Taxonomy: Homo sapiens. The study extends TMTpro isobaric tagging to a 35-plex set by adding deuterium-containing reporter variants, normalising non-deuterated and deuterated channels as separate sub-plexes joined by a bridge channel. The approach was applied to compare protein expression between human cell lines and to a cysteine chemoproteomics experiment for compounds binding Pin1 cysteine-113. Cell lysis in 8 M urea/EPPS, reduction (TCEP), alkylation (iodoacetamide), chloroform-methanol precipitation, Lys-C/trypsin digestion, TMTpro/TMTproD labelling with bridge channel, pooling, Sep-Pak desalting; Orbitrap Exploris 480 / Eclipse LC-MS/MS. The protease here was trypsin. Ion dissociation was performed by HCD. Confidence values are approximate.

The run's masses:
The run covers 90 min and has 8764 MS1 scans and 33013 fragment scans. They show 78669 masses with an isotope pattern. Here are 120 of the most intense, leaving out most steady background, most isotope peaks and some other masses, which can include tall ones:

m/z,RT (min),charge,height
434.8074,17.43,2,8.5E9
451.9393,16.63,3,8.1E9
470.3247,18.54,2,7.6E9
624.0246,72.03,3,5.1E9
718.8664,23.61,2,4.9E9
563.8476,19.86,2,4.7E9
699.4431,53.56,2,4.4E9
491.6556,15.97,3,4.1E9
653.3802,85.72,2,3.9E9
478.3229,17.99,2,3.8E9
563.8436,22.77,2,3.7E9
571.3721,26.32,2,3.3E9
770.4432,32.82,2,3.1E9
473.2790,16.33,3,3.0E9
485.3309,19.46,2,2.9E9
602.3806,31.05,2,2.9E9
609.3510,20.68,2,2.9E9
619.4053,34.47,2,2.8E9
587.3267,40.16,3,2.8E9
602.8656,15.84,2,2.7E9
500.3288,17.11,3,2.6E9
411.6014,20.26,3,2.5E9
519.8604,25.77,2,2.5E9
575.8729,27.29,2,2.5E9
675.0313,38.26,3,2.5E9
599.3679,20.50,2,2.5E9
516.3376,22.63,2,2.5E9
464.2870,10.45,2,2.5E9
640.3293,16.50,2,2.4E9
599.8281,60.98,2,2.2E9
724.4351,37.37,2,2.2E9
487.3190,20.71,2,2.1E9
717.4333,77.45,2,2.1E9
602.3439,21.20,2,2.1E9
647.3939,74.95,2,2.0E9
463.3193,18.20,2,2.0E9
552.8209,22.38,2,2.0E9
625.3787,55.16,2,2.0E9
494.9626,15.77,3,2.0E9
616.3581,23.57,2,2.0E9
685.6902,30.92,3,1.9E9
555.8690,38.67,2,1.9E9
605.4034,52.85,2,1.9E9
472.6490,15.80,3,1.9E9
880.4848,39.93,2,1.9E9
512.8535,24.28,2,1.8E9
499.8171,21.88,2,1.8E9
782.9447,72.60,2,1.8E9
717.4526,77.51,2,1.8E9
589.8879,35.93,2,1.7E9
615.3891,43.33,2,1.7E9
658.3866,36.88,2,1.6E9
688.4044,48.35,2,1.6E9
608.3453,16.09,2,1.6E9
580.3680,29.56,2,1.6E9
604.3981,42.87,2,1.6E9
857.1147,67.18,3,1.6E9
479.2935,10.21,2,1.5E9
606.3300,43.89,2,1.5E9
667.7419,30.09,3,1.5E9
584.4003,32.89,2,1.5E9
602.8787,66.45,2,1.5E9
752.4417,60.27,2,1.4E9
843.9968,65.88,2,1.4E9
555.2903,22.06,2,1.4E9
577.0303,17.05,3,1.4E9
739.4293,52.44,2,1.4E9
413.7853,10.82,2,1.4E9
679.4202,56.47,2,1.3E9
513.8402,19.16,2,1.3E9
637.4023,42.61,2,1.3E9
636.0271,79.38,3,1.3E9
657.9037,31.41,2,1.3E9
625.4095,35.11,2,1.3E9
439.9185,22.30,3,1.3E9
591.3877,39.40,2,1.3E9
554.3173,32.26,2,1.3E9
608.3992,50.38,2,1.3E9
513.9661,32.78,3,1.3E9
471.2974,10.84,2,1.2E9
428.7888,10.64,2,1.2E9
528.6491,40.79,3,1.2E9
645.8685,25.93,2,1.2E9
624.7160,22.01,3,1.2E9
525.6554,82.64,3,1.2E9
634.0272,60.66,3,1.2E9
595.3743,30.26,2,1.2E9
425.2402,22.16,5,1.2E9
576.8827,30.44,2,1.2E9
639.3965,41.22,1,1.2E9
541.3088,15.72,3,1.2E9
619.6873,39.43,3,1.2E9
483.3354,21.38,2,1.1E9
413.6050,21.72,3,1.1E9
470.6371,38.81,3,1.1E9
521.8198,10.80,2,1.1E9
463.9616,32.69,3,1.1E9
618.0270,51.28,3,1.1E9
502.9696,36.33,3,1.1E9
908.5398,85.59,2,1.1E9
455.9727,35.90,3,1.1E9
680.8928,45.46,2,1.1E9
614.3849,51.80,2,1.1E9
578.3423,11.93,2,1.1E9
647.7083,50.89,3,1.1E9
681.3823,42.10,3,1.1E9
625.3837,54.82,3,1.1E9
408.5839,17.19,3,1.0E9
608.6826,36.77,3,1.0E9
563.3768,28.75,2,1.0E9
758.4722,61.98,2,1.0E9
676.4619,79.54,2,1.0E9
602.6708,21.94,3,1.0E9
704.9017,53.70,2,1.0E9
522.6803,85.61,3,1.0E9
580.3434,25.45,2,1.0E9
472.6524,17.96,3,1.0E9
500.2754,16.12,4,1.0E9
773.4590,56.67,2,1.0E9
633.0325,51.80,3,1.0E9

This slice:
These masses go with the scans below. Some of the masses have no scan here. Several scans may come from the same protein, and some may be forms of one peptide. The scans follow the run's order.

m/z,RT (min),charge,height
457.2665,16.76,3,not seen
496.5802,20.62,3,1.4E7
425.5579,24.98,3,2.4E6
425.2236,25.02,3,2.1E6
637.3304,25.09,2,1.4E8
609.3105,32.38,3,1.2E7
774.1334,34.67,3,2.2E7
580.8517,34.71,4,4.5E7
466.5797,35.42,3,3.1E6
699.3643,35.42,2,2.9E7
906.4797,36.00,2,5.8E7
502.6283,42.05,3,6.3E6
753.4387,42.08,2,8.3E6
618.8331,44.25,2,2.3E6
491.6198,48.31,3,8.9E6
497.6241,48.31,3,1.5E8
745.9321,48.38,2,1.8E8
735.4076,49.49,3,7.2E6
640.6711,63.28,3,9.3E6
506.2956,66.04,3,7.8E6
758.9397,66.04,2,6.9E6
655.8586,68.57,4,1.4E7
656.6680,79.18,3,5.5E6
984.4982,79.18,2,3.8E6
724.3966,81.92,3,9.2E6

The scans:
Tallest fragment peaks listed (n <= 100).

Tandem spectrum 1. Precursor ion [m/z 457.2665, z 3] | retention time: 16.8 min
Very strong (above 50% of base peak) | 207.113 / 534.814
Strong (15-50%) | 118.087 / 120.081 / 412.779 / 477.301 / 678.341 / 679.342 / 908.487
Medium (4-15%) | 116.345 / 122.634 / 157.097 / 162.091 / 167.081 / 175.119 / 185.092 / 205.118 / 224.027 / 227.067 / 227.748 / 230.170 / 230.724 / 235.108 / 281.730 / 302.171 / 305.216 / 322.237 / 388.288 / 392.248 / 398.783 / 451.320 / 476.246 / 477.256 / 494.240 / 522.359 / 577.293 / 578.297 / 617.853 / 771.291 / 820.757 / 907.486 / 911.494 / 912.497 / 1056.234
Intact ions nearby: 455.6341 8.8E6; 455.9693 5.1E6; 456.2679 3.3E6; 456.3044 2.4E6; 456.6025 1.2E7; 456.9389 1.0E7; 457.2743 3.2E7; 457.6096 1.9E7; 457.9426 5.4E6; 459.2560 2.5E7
Candidate sequences:
1. [+304.2071]-SK[+304.2071]EDPSV: 98%
From: Uncharacterized protein KIAA2013 (KIAA2013, Q8IYS2)
Marked peaks: y1 = 118.087, y2 = 205.118, y3 = 302.171, intact tag = 305.216, b1 = 392.248, b2²⁺ = 412.779, b3²⁺ = 477.301, b4²⁺ = 534.814, b6-H2O²⁺ = 617.853

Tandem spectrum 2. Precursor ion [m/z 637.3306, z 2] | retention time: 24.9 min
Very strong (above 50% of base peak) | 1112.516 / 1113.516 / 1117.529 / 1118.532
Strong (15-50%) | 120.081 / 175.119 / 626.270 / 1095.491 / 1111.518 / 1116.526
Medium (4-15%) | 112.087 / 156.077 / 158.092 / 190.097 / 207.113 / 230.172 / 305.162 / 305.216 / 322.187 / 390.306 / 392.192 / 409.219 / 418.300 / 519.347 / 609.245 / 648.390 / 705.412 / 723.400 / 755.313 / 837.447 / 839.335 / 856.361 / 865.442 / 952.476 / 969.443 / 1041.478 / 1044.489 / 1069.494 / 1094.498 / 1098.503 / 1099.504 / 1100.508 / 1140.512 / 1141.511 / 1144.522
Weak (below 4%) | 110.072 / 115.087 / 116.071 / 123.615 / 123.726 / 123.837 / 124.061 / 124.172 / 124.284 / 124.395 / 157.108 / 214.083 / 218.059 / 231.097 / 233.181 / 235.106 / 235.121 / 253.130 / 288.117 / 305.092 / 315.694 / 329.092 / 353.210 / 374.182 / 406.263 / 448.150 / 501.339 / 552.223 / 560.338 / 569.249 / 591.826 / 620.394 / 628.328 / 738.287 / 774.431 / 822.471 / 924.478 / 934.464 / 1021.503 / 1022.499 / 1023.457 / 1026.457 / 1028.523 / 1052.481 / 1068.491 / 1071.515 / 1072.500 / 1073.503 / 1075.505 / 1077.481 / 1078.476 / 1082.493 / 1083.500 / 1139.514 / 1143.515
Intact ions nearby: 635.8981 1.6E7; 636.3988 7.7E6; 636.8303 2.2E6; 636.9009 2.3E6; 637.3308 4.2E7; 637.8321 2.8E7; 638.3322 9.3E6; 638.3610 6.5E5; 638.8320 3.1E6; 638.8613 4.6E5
Candidate sequences:
1. [+304.2071]-LTEGC[+57.0215]SFR: 99%
From: Small ribosomal subunit protein eS27 (RPS27, P42677) (or a close relative)
Marked peaks: Imm-R-NH3 = 112.087, Imm-F = 120.081, y1-H2O = 157.108, y1-NH3 = 158.092, y1 = 175.119, int. TEG = 288.117, int. GC[+57.0215]S = 305.092, y2-NH3 = 305.162, intact tag = 305.216, y2 = 322.187, a1 = 390.306, y3-NH3 = 392.192, y3 = 409.219, b1 = 418.300, int. TEGC[+57.0215] = 448.150, b2-H2O = 501.339, b2 = 519.347, y4-NH3 = 552.223, y4 = 569.249, y5-NH3 = 609.245, a3 = 620.394, y5 = 626.270, precursor-H2O²⁺ = 628.328, b3 = 648.390, b4 = 705.412, y6-NH3 = 738.287, y6 = 755.313, a5 = 837.447, y7-NH3 = 839.335, y7 = 856.361, b5 = 865.442, a6 = 924.478, b6-H2O = 934.464, b6 = 952.476

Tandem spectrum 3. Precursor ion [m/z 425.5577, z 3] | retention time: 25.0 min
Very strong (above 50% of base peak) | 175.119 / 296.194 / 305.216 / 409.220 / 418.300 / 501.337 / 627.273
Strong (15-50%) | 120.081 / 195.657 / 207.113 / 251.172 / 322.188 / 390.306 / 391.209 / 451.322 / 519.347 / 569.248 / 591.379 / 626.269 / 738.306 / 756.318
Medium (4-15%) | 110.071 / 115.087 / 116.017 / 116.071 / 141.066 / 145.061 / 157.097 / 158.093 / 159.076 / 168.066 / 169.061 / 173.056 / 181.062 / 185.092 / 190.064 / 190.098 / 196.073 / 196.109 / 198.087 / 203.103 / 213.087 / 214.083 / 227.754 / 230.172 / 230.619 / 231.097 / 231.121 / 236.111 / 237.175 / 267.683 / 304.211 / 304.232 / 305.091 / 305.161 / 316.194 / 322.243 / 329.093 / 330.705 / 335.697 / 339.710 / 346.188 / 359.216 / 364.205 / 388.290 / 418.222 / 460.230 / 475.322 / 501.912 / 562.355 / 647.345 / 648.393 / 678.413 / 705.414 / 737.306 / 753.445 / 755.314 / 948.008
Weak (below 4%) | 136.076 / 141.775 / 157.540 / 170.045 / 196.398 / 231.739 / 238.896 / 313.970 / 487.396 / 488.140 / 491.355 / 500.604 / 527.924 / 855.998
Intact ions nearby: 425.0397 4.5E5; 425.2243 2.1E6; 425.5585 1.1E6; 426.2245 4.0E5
Candidate sequences:
1. [+304.2071]-LTEGC[+57.0215]SFR via the M+1 peak: 99%
From: Small ribosomal subunit protein eS27 (RPS27, P42677) (or a close relative)
Marked peaks: Imm-F = 120.081, y1-NH3 = 158.093, y1 = 175.119, y3-H2O²⁺ = 196.109, int. TE-CO = 203.103, int. TE-H2O = 213.087, int. TE = 231.097, int. GC[+57.0215]S = 305.091, y2-NH3 = 305.161, intact tag = 305.216, y2 = 322.188, a1 = 390.306, y3-H2O = 391.209, y3 = 409.220, b1 = 418.300, a2 = 491.355, b2-H2O = 501.337, b2 = 519.347, y4 = 569.248, y5 = 626.269, y5 13C = 627.273, b3 = 648.393, b4 = 705.414, y6-H2O = 737.306, y6-H2O 13C = 738.306, y6 = 755.314, y6 13C = 756.318

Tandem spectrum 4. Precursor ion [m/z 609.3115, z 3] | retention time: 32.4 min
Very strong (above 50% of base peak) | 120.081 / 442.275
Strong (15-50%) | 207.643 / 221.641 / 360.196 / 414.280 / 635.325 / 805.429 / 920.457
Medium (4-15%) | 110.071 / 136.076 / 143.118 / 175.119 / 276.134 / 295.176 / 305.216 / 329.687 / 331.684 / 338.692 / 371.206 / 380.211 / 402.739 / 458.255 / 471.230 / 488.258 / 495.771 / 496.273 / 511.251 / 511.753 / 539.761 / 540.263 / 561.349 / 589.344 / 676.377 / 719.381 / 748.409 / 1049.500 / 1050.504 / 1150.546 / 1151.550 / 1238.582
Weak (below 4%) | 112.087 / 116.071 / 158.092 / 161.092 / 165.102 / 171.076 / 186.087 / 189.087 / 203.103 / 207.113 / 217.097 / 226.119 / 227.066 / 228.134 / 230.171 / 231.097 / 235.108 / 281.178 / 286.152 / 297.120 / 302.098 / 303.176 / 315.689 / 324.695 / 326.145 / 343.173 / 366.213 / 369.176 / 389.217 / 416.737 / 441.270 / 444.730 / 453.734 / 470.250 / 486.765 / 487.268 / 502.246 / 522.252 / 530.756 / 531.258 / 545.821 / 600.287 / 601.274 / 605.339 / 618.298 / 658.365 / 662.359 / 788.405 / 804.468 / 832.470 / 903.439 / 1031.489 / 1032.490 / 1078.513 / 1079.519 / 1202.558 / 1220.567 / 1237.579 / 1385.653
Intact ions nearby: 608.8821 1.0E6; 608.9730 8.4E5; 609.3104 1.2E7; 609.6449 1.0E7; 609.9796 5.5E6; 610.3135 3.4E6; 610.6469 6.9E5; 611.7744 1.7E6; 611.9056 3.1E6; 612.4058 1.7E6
Candidate sequences:
1. [+304.2071]-HFSTEDGIFQGQR: 99%
From: WD repeat-containing protein 74 (WDR74, Q6RFH5)
Marked peaks: Imm-H = 110.071, Imm-R-NH3 = 112.087, Imm-F = 120.081, y1-NH3 = 158.092, int. ST-CO = 161.092, int. ST-H2O = 171.076, y1 = 175.119, int. QG = 186.087, int. ST = 189.087, int. TE-CO = 203.103, int. FS-CO = 207.113, int. FS-H2O = 217.097, b1²⁺ = 221.641, int. TE = 231.097, int. FS = 235.108, int. FQ = 276.134, y2-NH3 = 286.152, b2²⁺ = 295.176, int. EDG = 302.098, y2 = 303.176, intact tag = 305.216, b3-H2O²⁺ = 329.687, b3²⁺ = 338.692, y3-NH3 = 343.173, y3 = 360.196, b4-H2O²⁺ = 380.211, b4²⁺ = 389.217, a1 = 414.280, b1 = 442.275, b5-H2O²⁺ = 444.730, b5²⁺ = 453.734, y4-H2O = 470.250, y4-NH3 = 471.230, y4 = 488.258, b6-H2O²⁺ = 502.246, b6²⁺ = 511.251, b6²⁺ 13C = 511.753, b7-H2O²⁺ = 530.756, b7-H2O²⁺ 13C = 531.258, b7²⁺ = 539.761, b7²⁺ 13C = 540.263, a2 = 561.349, b2 = 589.344, y5-NH3 = 618.298, y5 = 635.325, b3-H2O = 658.365, b3 = 676.377, y6 = 748.409, y7-NH3 = 788.405, y7 = 805.429, y8-NH3 = 903.439, y8 = 920.457, y9-H2O = 1031.489, y9-NH3 = 1032.490, y9 = 1049.500, b7 = 1078.513, b7 13C = 1079.519, y10 = 1150.546, y11-NH3 = 1220.567, y11 = 1237.579

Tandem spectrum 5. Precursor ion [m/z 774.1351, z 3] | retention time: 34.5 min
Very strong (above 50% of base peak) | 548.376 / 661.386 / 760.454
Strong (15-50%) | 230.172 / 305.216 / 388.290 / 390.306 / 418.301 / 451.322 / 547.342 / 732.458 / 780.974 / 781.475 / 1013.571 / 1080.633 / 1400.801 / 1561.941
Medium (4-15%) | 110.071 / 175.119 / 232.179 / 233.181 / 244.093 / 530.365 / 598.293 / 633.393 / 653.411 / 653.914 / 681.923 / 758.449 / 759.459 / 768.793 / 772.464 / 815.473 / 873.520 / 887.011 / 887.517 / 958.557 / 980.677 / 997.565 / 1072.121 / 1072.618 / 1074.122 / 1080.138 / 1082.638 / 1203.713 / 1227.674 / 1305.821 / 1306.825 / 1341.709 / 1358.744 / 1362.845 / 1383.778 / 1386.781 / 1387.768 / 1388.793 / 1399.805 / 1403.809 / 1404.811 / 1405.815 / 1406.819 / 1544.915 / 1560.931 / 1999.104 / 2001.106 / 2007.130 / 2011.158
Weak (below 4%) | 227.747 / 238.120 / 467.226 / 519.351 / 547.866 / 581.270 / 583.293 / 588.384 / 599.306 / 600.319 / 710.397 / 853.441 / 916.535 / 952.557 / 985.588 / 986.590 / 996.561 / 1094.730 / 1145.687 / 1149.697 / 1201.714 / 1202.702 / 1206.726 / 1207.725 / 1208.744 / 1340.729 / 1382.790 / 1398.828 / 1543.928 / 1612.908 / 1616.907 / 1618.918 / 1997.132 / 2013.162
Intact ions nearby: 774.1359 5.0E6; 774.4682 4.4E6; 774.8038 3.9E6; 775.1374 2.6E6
Candidate sequences:
1. [+304.2071]-IENVPTGPNNK[+304.2071]PK[+304.2071]: 99%
From: Peptidyl-prolyl cis-trans isomerase H (PPIH, O43447)
Marked peaks: int. EN = 244.093, intact tag = 305.216, a1 = 390.306, b1 = 418.301, y1 = 451.322, int. PTGPN = 467.226, a2 = 519.351, y2-H2O = 530.365, b2 = 547.342, y4²⁺ = 547.866, y2 = 548.376, int. PTGPNN = 581.270, a3 = 633.393, y6²⁺ = 653.411, y6²⁺ 13C = 653.914, b3 = 661.386, y7²⁺ = 681.923, y8²⁺ = 732.458, int. PNNK[+304.2071] = 758.449, b4 = 760.454, y9-NH3²⁺ = 772.464, y9²⁺ = 780.974, y9²⁺ 13C = 781.475, b11²⁺ = 887.011, y11²⁺ = 887.517, b6 = 958.557, y3 = 980.677, b7-H2O = 997.565, y4 = 1094.730, y5 = 1208.744, y6 = 1305.821, y6 13C = 1306.825, b10 = 1340.729, y7 = 1362.845, y9-NH3 = 1543.928, y9 = 1560.931

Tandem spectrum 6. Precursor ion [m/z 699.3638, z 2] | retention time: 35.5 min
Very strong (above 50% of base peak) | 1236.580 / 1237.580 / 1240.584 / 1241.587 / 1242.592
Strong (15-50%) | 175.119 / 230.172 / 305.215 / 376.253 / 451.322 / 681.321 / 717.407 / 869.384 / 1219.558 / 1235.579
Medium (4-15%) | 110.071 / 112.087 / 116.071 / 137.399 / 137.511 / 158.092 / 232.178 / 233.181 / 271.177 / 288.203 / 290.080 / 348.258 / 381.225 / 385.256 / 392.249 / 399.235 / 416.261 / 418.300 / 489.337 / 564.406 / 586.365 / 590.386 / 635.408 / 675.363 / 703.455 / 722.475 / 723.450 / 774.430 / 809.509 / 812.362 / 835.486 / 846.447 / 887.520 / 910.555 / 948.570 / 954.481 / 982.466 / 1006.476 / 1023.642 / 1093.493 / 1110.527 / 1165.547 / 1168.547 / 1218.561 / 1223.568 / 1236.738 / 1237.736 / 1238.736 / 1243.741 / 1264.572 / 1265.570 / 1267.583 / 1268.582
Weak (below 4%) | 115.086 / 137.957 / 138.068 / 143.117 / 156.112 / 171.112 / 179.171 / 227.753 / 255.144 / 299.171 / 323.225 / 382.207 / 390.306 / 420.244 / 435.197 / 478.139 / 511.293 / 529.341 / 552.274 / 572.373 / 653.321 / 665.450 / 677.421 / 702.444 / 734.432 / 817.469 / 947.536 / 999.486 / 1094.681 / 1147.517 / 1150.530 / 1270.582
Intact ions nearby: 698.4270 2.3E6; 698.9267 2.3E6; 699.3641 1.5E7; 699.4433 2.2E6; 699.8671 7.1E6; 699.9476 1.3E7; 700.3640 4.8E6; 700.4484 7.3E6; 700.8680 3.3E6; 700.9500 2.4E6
Candidate sequences:
1. [+304.2071]-SC[+57.0215]EMGLQLR: 99%
From: Exosome complex component RRP41 (EXOSC4, Q9NPD3)
Marked peaks: Imm-R-NH3 = 112.087, y1-NH3 = 158.092, y1 = 175.119, y2-NH3 = 271.177, y2 = 288.203, int. GLQ = 299.171, intact tag = 305.215, b1 = 392.249, y3-NH3 = 399.235, y3 = 416.261, int. C[+57.0215]EMG = 478.139, y4 = 529.341, b2 = 552.274, y5 = 586.365, a3 = 653.321, b3 = 681.321, y6 = 717.407, b4 = 812.362, y7 = 846.447, b5 = 869.384, b6 = 982.466, y8 = 1006.476, b7-NH3 = 1093.493, b7 = 1110.527

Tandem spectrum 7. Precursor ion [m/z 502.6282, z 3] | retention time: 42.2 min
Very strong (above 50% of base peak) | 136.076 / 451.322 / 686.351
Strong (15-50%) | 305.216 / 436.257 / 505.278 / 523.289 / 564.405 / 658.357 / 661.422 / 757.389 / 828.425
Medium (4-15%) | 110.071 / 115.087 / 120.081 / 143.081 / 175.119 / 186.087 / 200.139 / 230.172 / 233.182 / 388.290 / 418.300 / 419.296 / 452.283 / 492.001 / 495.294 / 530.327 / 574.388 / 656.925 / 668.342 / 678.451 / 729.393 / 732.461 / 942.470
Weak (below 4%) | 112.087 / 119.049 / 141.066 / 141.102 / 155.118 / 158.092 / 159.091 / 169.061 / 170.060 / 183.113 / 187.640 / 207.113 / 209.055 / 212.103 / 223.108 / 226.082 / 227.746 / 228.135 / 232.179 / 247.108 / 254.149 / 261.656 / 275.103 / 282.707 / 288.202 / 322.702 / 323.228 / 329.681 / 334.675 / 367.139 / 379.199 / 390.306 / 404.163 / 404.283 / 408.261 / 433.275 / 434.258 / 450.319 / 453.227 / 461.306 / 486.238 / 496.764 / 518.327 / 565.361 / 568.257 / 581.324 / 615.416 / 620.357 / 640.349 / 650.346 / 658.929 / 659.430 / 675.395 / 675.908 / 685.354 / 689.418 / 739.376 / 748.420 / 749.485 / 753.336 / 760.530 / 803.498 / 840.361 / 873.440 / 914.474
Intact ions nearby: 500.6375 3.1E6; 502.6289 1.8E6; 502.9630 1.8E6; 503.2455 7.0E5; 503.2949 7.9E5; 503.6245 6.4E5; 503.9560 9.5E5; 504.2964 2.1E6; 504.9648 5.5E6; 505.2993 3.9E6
Candidate sequences:
1. [+304.2071]-MSYAANLK[+304.2071]: 99%
From: E3 ubiquitin-protein ligase UBR5 (UBR5, O95071)
Marked peaks: int. AA-CO = 115.087, Imm-Y = 136.076, int. AA = 143.081, int. AN-CO = 158.092, int. AN = 186.087, int. NL-CO = 200.139, int. NL = 228.135, y2²⁺ = 282.707, intact tag = 305.216, a1 = 408.261, b1 = 436.257, y1 = 451.322, a2 = 495.294, b2-H2O = 505.278, b2 = 523.289, y2 = 564.405, a3 = 658.357, y3-NH3 = 661.422, b3-H2O = 668.342, y3 = 678.451, b3 = 686.351, a4 = 729.393, y4-NH3 = 732.461, b4-H2O = 739.376, y4 = 749.485, b4 = 757.389, y5-NH3 = 803.498, b5 = 828.425, a6 = 914.474, b6 = 942.470

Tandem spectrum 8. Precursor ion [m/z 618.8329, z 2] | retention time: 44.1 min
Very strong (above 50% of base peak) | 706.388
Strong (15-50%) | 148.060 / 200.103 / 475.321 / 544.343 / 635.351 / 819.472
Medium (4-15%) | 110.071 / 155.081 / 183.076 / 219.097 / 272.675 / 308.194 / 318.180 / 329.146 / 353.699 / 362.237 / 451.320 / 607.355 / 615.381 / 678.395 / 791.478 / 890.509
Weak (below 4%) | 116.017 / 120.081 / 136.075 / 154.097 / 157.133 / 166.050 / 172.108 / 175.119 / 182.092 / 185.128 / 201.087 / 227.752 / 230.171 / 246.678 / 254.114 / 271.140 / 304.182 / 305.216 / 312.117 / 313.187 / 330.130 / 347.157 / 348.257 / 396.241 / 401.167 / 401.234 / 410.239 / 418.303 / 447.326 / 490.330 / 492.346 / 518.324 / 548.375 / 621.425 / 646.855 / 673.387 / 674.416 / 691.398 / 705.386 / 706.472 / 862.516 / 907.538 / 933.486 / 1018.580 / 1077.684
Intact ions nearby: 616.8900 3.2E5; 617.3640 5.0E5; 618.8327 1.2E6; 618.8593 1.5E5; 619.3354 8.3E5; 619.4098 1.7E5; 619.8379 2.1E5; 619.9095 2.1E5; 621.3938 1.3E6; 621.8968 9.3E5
Candidate sequences:
1. [+304.2071]-GLC[+57.0215]AIAQAE: 99%
From: Small ribosomal subunit protein uS3 (RPS3, P23396)
Marked peaks: y1 = 148.060, int. AI-CO = 157.133, int. AQ-CO = 172.108, int. AI = 185.128, int. AQ = 200.103, y2-H2O = 201.087, y2 = 219.097, int. AQA = 271.140, intact tag = 305.216, int. IAQ = 313.187, y3-H2O = 329.146, y3-NH3 = 330.130, y3 = 347.157, b1 = 362.237, y4-NH3 = 401.167, a2 = 447.326, b2 = 475.321, a3 = 607.355, b3 = 635.351, a4 = 678.395, b4 = 706.388, a5 = 791.478, b5 = 819.472, a6 = 862.516, b6 = 890.509

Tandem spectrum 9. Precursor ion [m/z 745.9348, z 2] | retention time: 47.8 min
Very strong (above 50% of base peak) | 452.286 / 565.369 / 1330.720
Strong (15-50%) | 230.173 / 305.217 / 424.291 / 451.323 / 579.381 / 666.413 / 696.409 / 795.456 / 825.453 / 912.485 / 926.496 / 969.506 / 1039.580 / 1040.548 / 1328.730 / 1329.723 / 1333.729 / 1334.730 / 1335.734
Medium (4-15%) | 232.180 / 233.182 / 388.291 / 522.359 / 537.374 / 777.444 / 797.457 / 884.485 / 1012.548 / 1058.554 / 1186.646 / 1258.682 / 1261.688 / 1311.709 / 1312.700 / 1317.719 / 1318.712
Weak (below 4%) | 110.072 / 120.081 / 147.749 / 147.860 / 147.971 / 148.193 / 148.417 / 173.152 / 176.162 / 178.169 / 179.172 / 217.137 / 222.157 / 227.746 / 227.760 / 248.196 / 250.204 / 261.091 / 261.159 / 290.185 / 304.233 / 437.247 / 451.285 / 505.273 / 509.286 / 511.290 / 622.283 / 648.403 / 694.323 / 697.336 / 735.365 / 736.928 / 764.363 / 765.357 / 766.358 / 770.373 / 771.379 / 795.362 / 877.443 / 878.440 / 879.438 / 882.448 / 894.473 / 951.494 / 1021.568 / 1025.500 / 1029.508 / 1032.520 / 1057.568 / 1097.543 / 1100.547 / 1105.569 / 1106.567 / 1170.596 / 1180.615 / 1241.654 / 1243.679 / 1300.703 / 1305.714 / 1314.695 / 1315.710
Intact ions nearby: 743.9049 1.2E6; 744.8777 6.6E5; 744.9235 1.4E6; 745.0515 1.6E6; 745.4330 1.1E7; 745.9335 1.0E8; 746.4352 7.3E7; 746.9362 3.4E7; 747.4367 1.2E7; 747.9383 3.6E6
Candidate sequences:
1. [+304.2071]-FIMESGAK[+304.2071]: 99%
From: Small ribosomal subunit protein uS3 (RPS3, P23396)
Marked peaks: Imm-F = 120.081, int. ME = 261.091, intact tag = 305.217, a1 = 424.291, y1 = 451.323, b1 = 452.286, y7-H2O²⁺ = 511.290, y2 = 522.359, a2 = 537.374, b2 = 565.369, y3 = 579.381, y4-H2O = 648.403, y4 = 666.413, b3 = 696.409, precursor-H2O²⁺ = 736.928, y5-H2O = 777.444, y5 = 795.456, a4 = 797.457, b4 = 825.453, a5 = 884.485, b5-H2O = 894.473, b5 = 912.485, y6 = 926.496, b6-H2O = 951.494, b6 = 969.506, a7 = 1012.548, y7-H2O = 1021.568, y7 = 1039.580, b7 = 1040.548

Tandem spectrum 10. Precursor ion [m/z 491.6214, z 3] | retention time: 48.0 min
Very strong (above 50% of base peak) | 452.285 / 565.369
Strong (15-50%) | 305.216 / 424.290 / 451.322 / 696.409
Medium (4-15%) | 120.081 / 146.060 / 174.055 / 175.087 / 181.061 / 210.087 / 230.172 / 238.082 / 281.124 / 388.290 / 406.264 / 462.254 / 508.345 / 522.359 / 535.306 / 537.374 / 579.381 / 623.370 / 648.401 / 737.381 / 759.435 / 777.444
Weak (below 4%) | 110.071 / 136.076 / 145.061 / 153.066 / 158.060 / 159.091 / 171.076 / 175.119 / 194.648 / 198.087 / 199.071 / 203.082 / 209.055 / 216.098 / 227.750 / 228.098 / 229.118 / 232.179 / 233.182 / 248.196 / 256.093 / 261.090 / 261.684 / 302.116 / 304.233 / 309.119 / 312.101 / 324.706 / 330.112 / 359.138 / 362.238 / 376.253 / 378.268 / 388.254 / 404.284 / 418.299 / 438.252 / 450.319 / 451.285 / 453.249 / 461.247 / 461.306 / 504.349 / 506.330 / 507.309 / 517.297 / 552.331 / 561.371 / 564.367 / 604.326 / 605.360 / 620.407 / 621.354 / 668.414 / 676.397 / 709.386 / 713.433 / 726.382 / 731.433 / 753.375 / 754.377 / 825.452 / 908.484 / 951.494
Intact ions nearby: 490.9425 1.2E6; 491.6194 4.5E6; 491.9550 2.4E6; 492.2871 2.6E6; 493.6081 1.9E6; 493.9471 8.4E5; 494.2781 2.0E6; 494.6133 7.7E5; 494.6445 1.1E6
Compared with scan 9, the neutral mass is about 18.01 Da lighter. The peaks in common include that scan's b1, b2, b3, b4, y1, y2 and y3. Moved by the same mass: that scan's b6 to 951.494, y4 to 648.401, y5 to 777.444, y6 to 908.484.
Candidate sequences:
1. [+304.2071]-FIMES[-18.0106]GAK[+304.2071]: 90%
From: Small ribosomal subunit protein uS3 (RPS3, P23396)
Marked peaks: Imm-F = 120.081, int. ES[-18.0106]-CO = 171.076, int. ES[-18.0106]-H2O = 181.061, int. S[-18.0106]GA = 198.087, int. ES[-18.0106] = 199.071, int. ES[-18.0106]G-H2O = 238.082, int. ES[-18.0106]G = 256.093, int. ME = 261.090, y2²⁺ = 261.684, intact tag = 305.216, int. MES[-18.0106]-H2O = 312.101, y4²⁺ = 324.706, int. MES[-18.0106] = 330.112, a1 = 424.290, y1 = 451.322, b1 = 452.285, y2-H2O = 504.349, y2 = 522.359, a2 = 537.374, y3-H2O = 561.371, b2 = 565.369, y3 = 579.381, y4 = 648.401, a3 = 668.414, b3 = 696.409, y5-H2O = 759.435, y5 = 777.444, b4 = 825.452, y6 = 908.484, b6 = 951.494

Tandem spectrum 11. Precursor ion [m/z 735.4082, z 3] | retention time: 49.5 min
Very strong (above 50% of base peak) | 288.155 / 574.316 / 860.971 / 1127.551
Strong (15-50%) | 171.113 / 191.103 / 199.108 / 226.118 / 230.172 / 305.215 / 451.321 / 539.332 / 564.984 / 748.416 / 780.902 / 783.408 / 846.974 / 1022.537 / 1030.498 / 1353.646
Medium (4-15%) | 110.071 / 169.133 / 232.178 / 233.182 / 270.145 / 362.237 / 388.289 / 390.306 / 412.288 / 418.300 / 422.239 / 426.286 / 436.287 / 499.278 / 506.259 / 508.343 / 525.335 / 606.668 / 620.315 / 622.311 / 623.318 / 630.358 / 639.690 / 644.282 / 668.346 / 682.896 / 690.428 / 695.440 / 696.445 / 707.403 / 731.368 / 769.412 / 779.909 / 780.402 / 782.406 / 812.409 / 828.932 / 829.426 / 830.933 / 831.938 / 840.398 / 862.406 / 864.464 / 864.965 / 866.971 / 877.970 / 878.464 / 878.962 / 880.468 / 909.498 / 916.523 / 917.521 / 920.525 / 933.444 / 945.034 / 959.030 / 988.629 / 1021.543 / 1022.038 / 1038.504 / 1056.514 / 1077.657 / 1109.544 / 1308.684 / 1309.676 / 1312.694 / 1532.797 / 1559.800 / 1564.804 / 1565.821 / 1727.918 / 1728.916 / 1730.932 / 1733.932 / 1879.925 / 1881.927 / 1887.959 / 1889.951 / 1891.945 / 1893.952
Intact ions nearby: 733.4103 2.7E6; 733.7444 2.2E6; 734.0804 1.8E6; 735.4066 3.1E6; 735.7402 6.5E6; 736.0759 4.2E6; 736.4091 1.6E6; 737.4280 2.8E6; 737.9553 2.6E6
Candidate sequences: no reliable match

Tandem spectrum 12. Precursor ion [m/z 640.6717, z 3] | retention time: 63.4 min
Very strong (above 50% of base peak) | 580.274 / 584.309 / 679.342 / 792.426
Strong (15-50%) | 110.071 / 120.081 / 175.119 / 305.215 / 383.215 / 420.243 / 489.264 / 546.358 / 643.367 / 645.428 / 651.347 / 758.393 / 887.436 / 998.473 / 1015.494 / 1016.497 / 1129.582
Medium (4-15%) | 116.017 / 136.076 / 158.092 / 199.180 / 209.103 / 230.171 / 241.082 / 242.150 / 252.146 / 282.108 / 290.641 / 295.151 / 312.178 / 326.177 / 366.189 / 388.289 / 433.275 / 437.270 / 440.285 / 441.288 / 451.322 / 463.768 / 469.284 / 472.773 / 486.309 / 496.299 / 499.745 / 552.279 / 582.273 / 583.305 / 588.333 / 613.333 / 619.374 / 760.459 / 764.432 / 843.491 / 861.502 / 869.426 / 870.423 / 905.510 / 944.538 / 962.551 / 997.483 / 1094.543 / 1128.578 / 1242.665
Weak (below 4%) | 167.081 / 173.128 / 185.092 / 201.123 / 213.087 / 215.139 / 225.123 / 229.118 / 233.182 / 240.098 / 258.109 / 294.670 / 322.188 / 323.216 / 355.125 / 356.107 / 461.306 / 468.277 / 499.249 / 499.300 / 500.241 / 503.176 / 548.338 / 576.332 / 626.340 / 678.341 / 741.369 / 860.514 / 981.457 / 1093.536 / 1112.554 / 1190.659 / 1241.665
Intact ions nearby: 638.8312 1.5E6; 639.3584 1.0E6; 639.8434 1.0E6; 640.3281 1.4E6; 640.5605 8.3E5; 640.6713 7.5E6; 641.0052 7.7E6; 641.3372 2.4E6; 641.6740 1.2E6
Candidate sequences:
1. [+304.2071]-DC[+57.0215]VLLQEDFLAHR: 99%
From: Uncharacterized protein KIAA2013 (KIAA2013, Q8IYS2)
Marked peaks: Imm-H = 110.071, Imm-F = 120.081, y1-NH3 = 158.092, y1 = 175.119, int. AH = 209.103, int. QE-H2O = 240.098, int. LQ = 242.150, int. QE = 258.109, y2-NH3 = 295.151, intact tag = 305.215, y2 = 312.178, y5²⁺ = 322.188, y3-NH3 = 366.189, y3 = 383.215, b1 = 420.243, y4 = 496.299, y8-H2O²⁺ = 499.249, a2 = 552.279, b2 = 580.274, y5-NH3 = 626.340, y5 = 643.367, a3 = 651.347, b3 = 679.342, y6-NH3 = 741.369, y6 = 758.393, a4 = 764.432, b4 = 792.426, y7-H2O = 869.426, y7 = 887.436, b5 = 905.510, y8-H2O = 997.483, y8-NH3 = 998.473, y8 = 1015.494, y8 13C = 1016.497, y9 = 1128.578, y10 = 1241.665

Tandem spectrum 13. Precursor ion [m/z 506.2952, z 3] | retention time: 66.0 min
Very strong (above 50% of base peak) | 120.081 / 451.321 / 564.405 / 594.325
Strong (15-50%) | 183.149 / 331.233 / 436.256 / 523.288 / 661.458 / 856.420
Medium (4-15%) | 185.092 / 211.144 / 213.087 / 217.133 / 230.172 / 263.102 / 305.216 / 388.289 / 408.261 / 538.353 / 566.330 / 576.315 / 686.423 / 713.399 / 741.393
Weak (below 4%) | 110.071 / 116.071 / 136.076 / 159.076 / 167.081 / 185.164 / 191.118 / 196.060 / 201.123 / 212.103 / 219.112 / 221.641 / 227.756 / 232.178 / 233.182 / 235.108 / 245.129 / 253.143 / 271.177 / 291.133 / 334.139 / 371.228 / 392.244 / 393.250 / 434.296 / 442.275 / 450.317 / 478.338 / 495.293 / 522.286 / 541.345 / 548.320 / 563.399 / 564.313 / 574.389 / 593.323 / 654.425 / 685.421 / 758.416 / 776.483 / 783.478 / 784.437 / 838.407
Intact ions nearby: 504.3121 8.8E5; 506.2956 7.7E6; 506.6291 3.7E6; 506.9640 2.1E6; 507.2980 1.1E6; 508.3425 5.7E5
Candidate sequences:
1. [+304.2071]-MSAFDPLK[+304.2071]: 99%
From: Protein TFG (TFG, Q92734)
Marked peaks: Imm-F = 120.081, int. SA = 159.076, int. PL-CO = 183.149, int. DP-CO = 185.092, int. AF-CO = 191.118, int. PL = 211.144, int. DP = 213.087, int. AF = 219.112, int. FD-CO = 235.108, int. FD = 263.102, intact tag = 305.216, y3²⁺ = 331.233, int. AFD = 334.139, a1 = 408.261, y1-NH3 = 434.296, b1 = 436.256, y1 = 451.321, a2 = 495.293, b2 = 523.288, y2 = 564.405, a3 = 566.330, b3-H2O = 576.315, b3 = 594.325, y3 = 661.458, a4 = 713.399, b4 = 741.393, y4 = 776.483, b5-H2O = 838.407, b5 = 856.420

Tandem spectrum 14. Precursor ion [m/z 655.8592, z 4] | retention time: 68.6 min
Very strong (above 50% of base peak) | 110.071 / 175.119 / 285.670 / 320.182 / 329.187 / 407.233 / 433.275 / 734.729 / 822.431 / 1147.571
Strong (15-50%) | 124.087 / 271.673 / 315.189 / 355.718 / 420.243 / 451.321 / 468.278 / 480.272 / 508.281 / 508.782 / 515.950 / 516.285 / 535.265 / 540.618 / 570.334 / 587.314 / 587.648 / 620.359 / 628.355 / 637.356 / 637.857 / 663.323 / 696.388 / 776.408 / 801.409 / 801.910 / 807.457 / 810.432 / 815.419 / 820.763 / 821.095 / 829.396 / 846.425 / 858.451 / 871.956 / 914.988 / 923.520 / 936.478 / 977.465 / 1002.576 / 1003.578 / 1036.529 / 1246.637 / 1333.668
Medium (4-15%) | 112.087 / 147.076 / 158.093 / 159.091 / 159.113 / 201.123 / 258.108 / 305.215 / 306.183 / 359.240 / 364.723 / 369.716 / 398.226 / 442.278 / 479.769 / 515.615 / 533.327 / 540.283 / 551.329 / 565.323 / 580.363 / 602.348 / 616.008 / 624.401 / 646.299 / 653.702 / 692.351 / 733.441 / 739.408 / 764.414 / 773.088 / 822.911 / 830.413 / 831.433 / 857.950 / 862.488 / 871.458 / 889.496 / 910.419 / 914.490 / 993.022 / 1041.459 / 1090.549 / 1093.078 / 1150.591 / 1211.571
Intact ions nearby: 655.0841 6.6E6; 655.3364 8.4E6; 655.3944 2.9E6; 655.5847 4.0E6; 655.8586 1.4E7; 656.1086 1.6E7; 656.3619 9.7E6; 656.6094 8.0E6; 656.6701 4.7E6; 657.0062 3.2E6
Candidate sequences:
1. [+304.2071]-DLSLEVDRDRDLLIQQTMR: 99%
From: E3 ubiquitin-protein ligase UBR5 (UBR5, O95071)
Marked peaks: Imm-R-NH3 = 112.087, y1-NH3 = 158.093, y1 = 175.119, intact tag = 305.215, b1 = 420.243, y12³⁺ = 515.615, y12³⁺ 13C = 515.950, y12³⁺ 13C2 = 516.285, b2 = 533.327, y4 = 535.265, b11³⁺ = 540.283, b11³⁺ 13C = 540.618, b3-H2O = 602.348, b3 = 620.359, y10-H2O²⁺ = 628.355, y10²⁺ = 637.356, y10²⁺ 13C = 637.857, y5-NH3 = 646.299, y5 = 663.323, b4 = 733.441, y12-NH3²⁺ = 764.414, y6 = 776.408, b11-NH3²⁺ = 801.409, b11-NH3²⁺ 13C = 801.910, b12-NH3²⁺ = 857.950, b12-NH3²⁺ 13C = 858.451, b5 = 862.488, y14-NH3²⁺ = 871.458, y14-NH3²⁺ 13C = 871.956, y7 = 889.496, b13-NH3²⁺ = 914.490, b13-NH3²⁺ 13C = 914.988, y8 = 1002.576, y8 13C = 1003.578

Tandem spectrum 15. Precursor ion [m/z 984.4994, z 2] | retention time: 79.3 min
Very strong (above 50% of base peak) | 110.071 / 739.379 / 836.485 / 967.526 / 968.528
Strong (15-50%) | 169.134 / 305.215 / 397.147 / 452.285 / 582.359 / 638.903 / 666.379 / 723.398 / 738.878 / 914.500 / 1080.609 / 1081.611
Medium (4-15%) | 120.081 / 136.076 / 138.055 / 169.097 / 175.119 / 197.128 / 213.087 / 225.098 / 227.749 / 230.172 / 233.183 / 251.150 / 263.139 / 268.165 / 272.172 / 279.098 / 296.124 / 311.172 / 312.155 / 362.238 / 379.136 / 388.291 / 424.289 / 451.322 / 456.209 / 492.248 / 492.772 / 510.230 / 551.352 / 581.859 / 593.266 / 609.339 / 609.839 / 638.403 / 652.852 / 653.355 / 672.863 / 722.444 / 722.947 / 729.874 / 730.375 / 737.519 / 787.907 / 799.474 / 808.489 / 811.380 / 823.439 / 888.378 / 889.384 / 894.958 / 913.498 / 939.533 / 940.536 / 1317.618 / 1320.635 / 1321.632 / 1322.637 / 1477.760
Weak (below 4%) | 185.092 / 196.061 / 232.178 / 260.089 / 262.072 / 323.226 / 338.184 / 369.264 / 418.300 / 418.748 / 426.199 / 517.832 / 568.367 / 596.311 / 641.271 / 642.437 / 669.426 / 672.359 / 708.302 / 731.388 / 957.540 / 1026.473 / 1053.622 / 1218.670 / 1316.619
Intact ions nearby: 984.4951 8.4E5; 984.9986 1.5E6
Candidate sequences:
1. [+304.2071]-FVDGLMIHSGDPVNY: 99%
From: Small ribosomal subunit protein uS3 (RPS3, P23396)
Marked peaks: Imm-H = 110.071, Imm-F = 120.081, Imm-Y = 136.076, int. SGD = 260.089, y2-NH3 = 279.098, y2 = 296.124, intact tag = 305.215, int. PVN = 311.172, int. DPV = 312.155, int. IHS = 338.184, int. HSGD = 397.147, a1 = 424.289, int. DPVN = 426.199, b1 = 452.285, y4 = 492.248, b2 = 551.352, b8²⁺ = 609.339, b9²⁺ = 652.852, b3 = 666.379, b10-H2O²⁺ = 672.359, b10-H2O²⁺ 13C = 672.863, b4 = 723.398, b11-H2O²⁺ = 729.874, b11²⁺ = 738.878, a5 = 808.489, b5 = 836.485, y8 = 888.378, y8 13C = 889.384, a6 = 939.533, b6 = 967.526, b6 13C = 968.528, b7 = 1080.609, b7 13C = 1081.611

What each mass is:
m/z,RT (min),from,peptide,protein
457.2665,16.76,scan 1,[+304.2071]-SK[+304.2071]EDPSV,KIAA2013
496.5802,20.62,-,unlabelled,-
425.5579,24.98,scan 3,[+304.2071]-LTEGC[+57.0215]SFR via the M+1 peak,RPS27 (or a close relative)
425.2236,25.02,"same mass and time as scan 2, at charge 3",[+304.2071]-LTEGC[+57.0215]SFR,RPS27 (or a close relative)
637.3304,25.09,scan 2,[+304.2071]-LTEGC[+57.0215]SFR,RPS27 (or a close relative)
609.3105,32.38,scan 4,[+304.2071]-HFSTEDGIFQGQR,WDR74
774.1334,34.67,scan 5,[+304.2071]-IENVPTGPNNK[+304.2071]PK[+304.2071],PPIH
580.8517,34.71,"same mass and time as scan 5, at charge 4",[+304.2071]-IENVPTGPNNK[+304.2071]PK[+304.2071],PPIH
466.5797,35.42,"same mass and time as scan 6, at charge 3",[+304.2071]-SC[+57.0215]EMGLQLR,EXOSC4
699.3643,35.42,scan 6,[+304.2071]-SC[+57.0215]EMGLQLR,EXOSC4
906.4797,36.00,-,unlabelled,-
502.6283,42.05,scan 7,[+304.2071]-MSYAANLK[+304.2071],UBR5
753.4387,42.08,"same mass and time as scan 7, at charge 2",[+304.2071]-MSYAANLK[+304.2071],UBR5
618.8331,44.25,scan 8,[+304.2071]-GLC[+57.0215]AIAQAE,RPS3
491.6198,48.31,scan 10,[+304.2071]-FIMES[-18.0106]GAK[+304.2071],RPS3
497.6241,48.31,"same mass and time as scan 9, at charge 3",[+304.2071]-FIMESGAK[+304.2071],RPS3
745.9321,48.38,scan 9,[+304.2071]-FIMESGAK[+304.2071],RPS3
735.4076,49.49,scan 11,unlabelled,-
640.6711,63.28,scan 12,[+304.2071]-DC[+57.0215]VLLQEDFLAHR,KIAA2013
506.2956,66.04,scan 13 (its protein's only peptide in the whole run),[+304.2071]-MSAFDPLK[+304.2071],TFG (rests on one peptide)
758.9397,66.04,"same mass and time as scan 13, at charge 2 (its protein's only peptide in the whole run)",[+304.2071]-MSAFDPLK[+304.2071],TFG (rests on one peptide)
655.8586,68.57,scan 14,[+304.2071]-DLSLEVDRDRDLLIQQTMR,UBR5
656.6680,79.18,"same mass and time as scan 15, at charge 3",[+304.2071]-FVDGLMIHSGDPVNY,RPS3
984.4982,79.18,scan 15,[+304.2071]-FVDGLMIHSGDPVNY,RPS3
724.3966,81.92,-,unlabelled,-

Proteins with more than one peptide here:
- Scans 1 and 12: 2 peptides of Uncharacterized protein KIAA2013 (KIAA2013, Q8IYS2). These scans cover residues 184-196 and 628-634 of its 634 residues.
- Scans 7 and 14: 2 peptides of E3 ubiquitin-protein ligase UBR5 (UBR5, O95071). These scans cover residues 2102-2109 and 2239-2257 of its 2799 residues.
- Scans 8, 9, 10 and 15: 3 peptides of Small ribosomal subunit protein uS3 (RPS3, P23396). These scans cover residues 95-103, 125-132 and 152-166 of its 243 residues.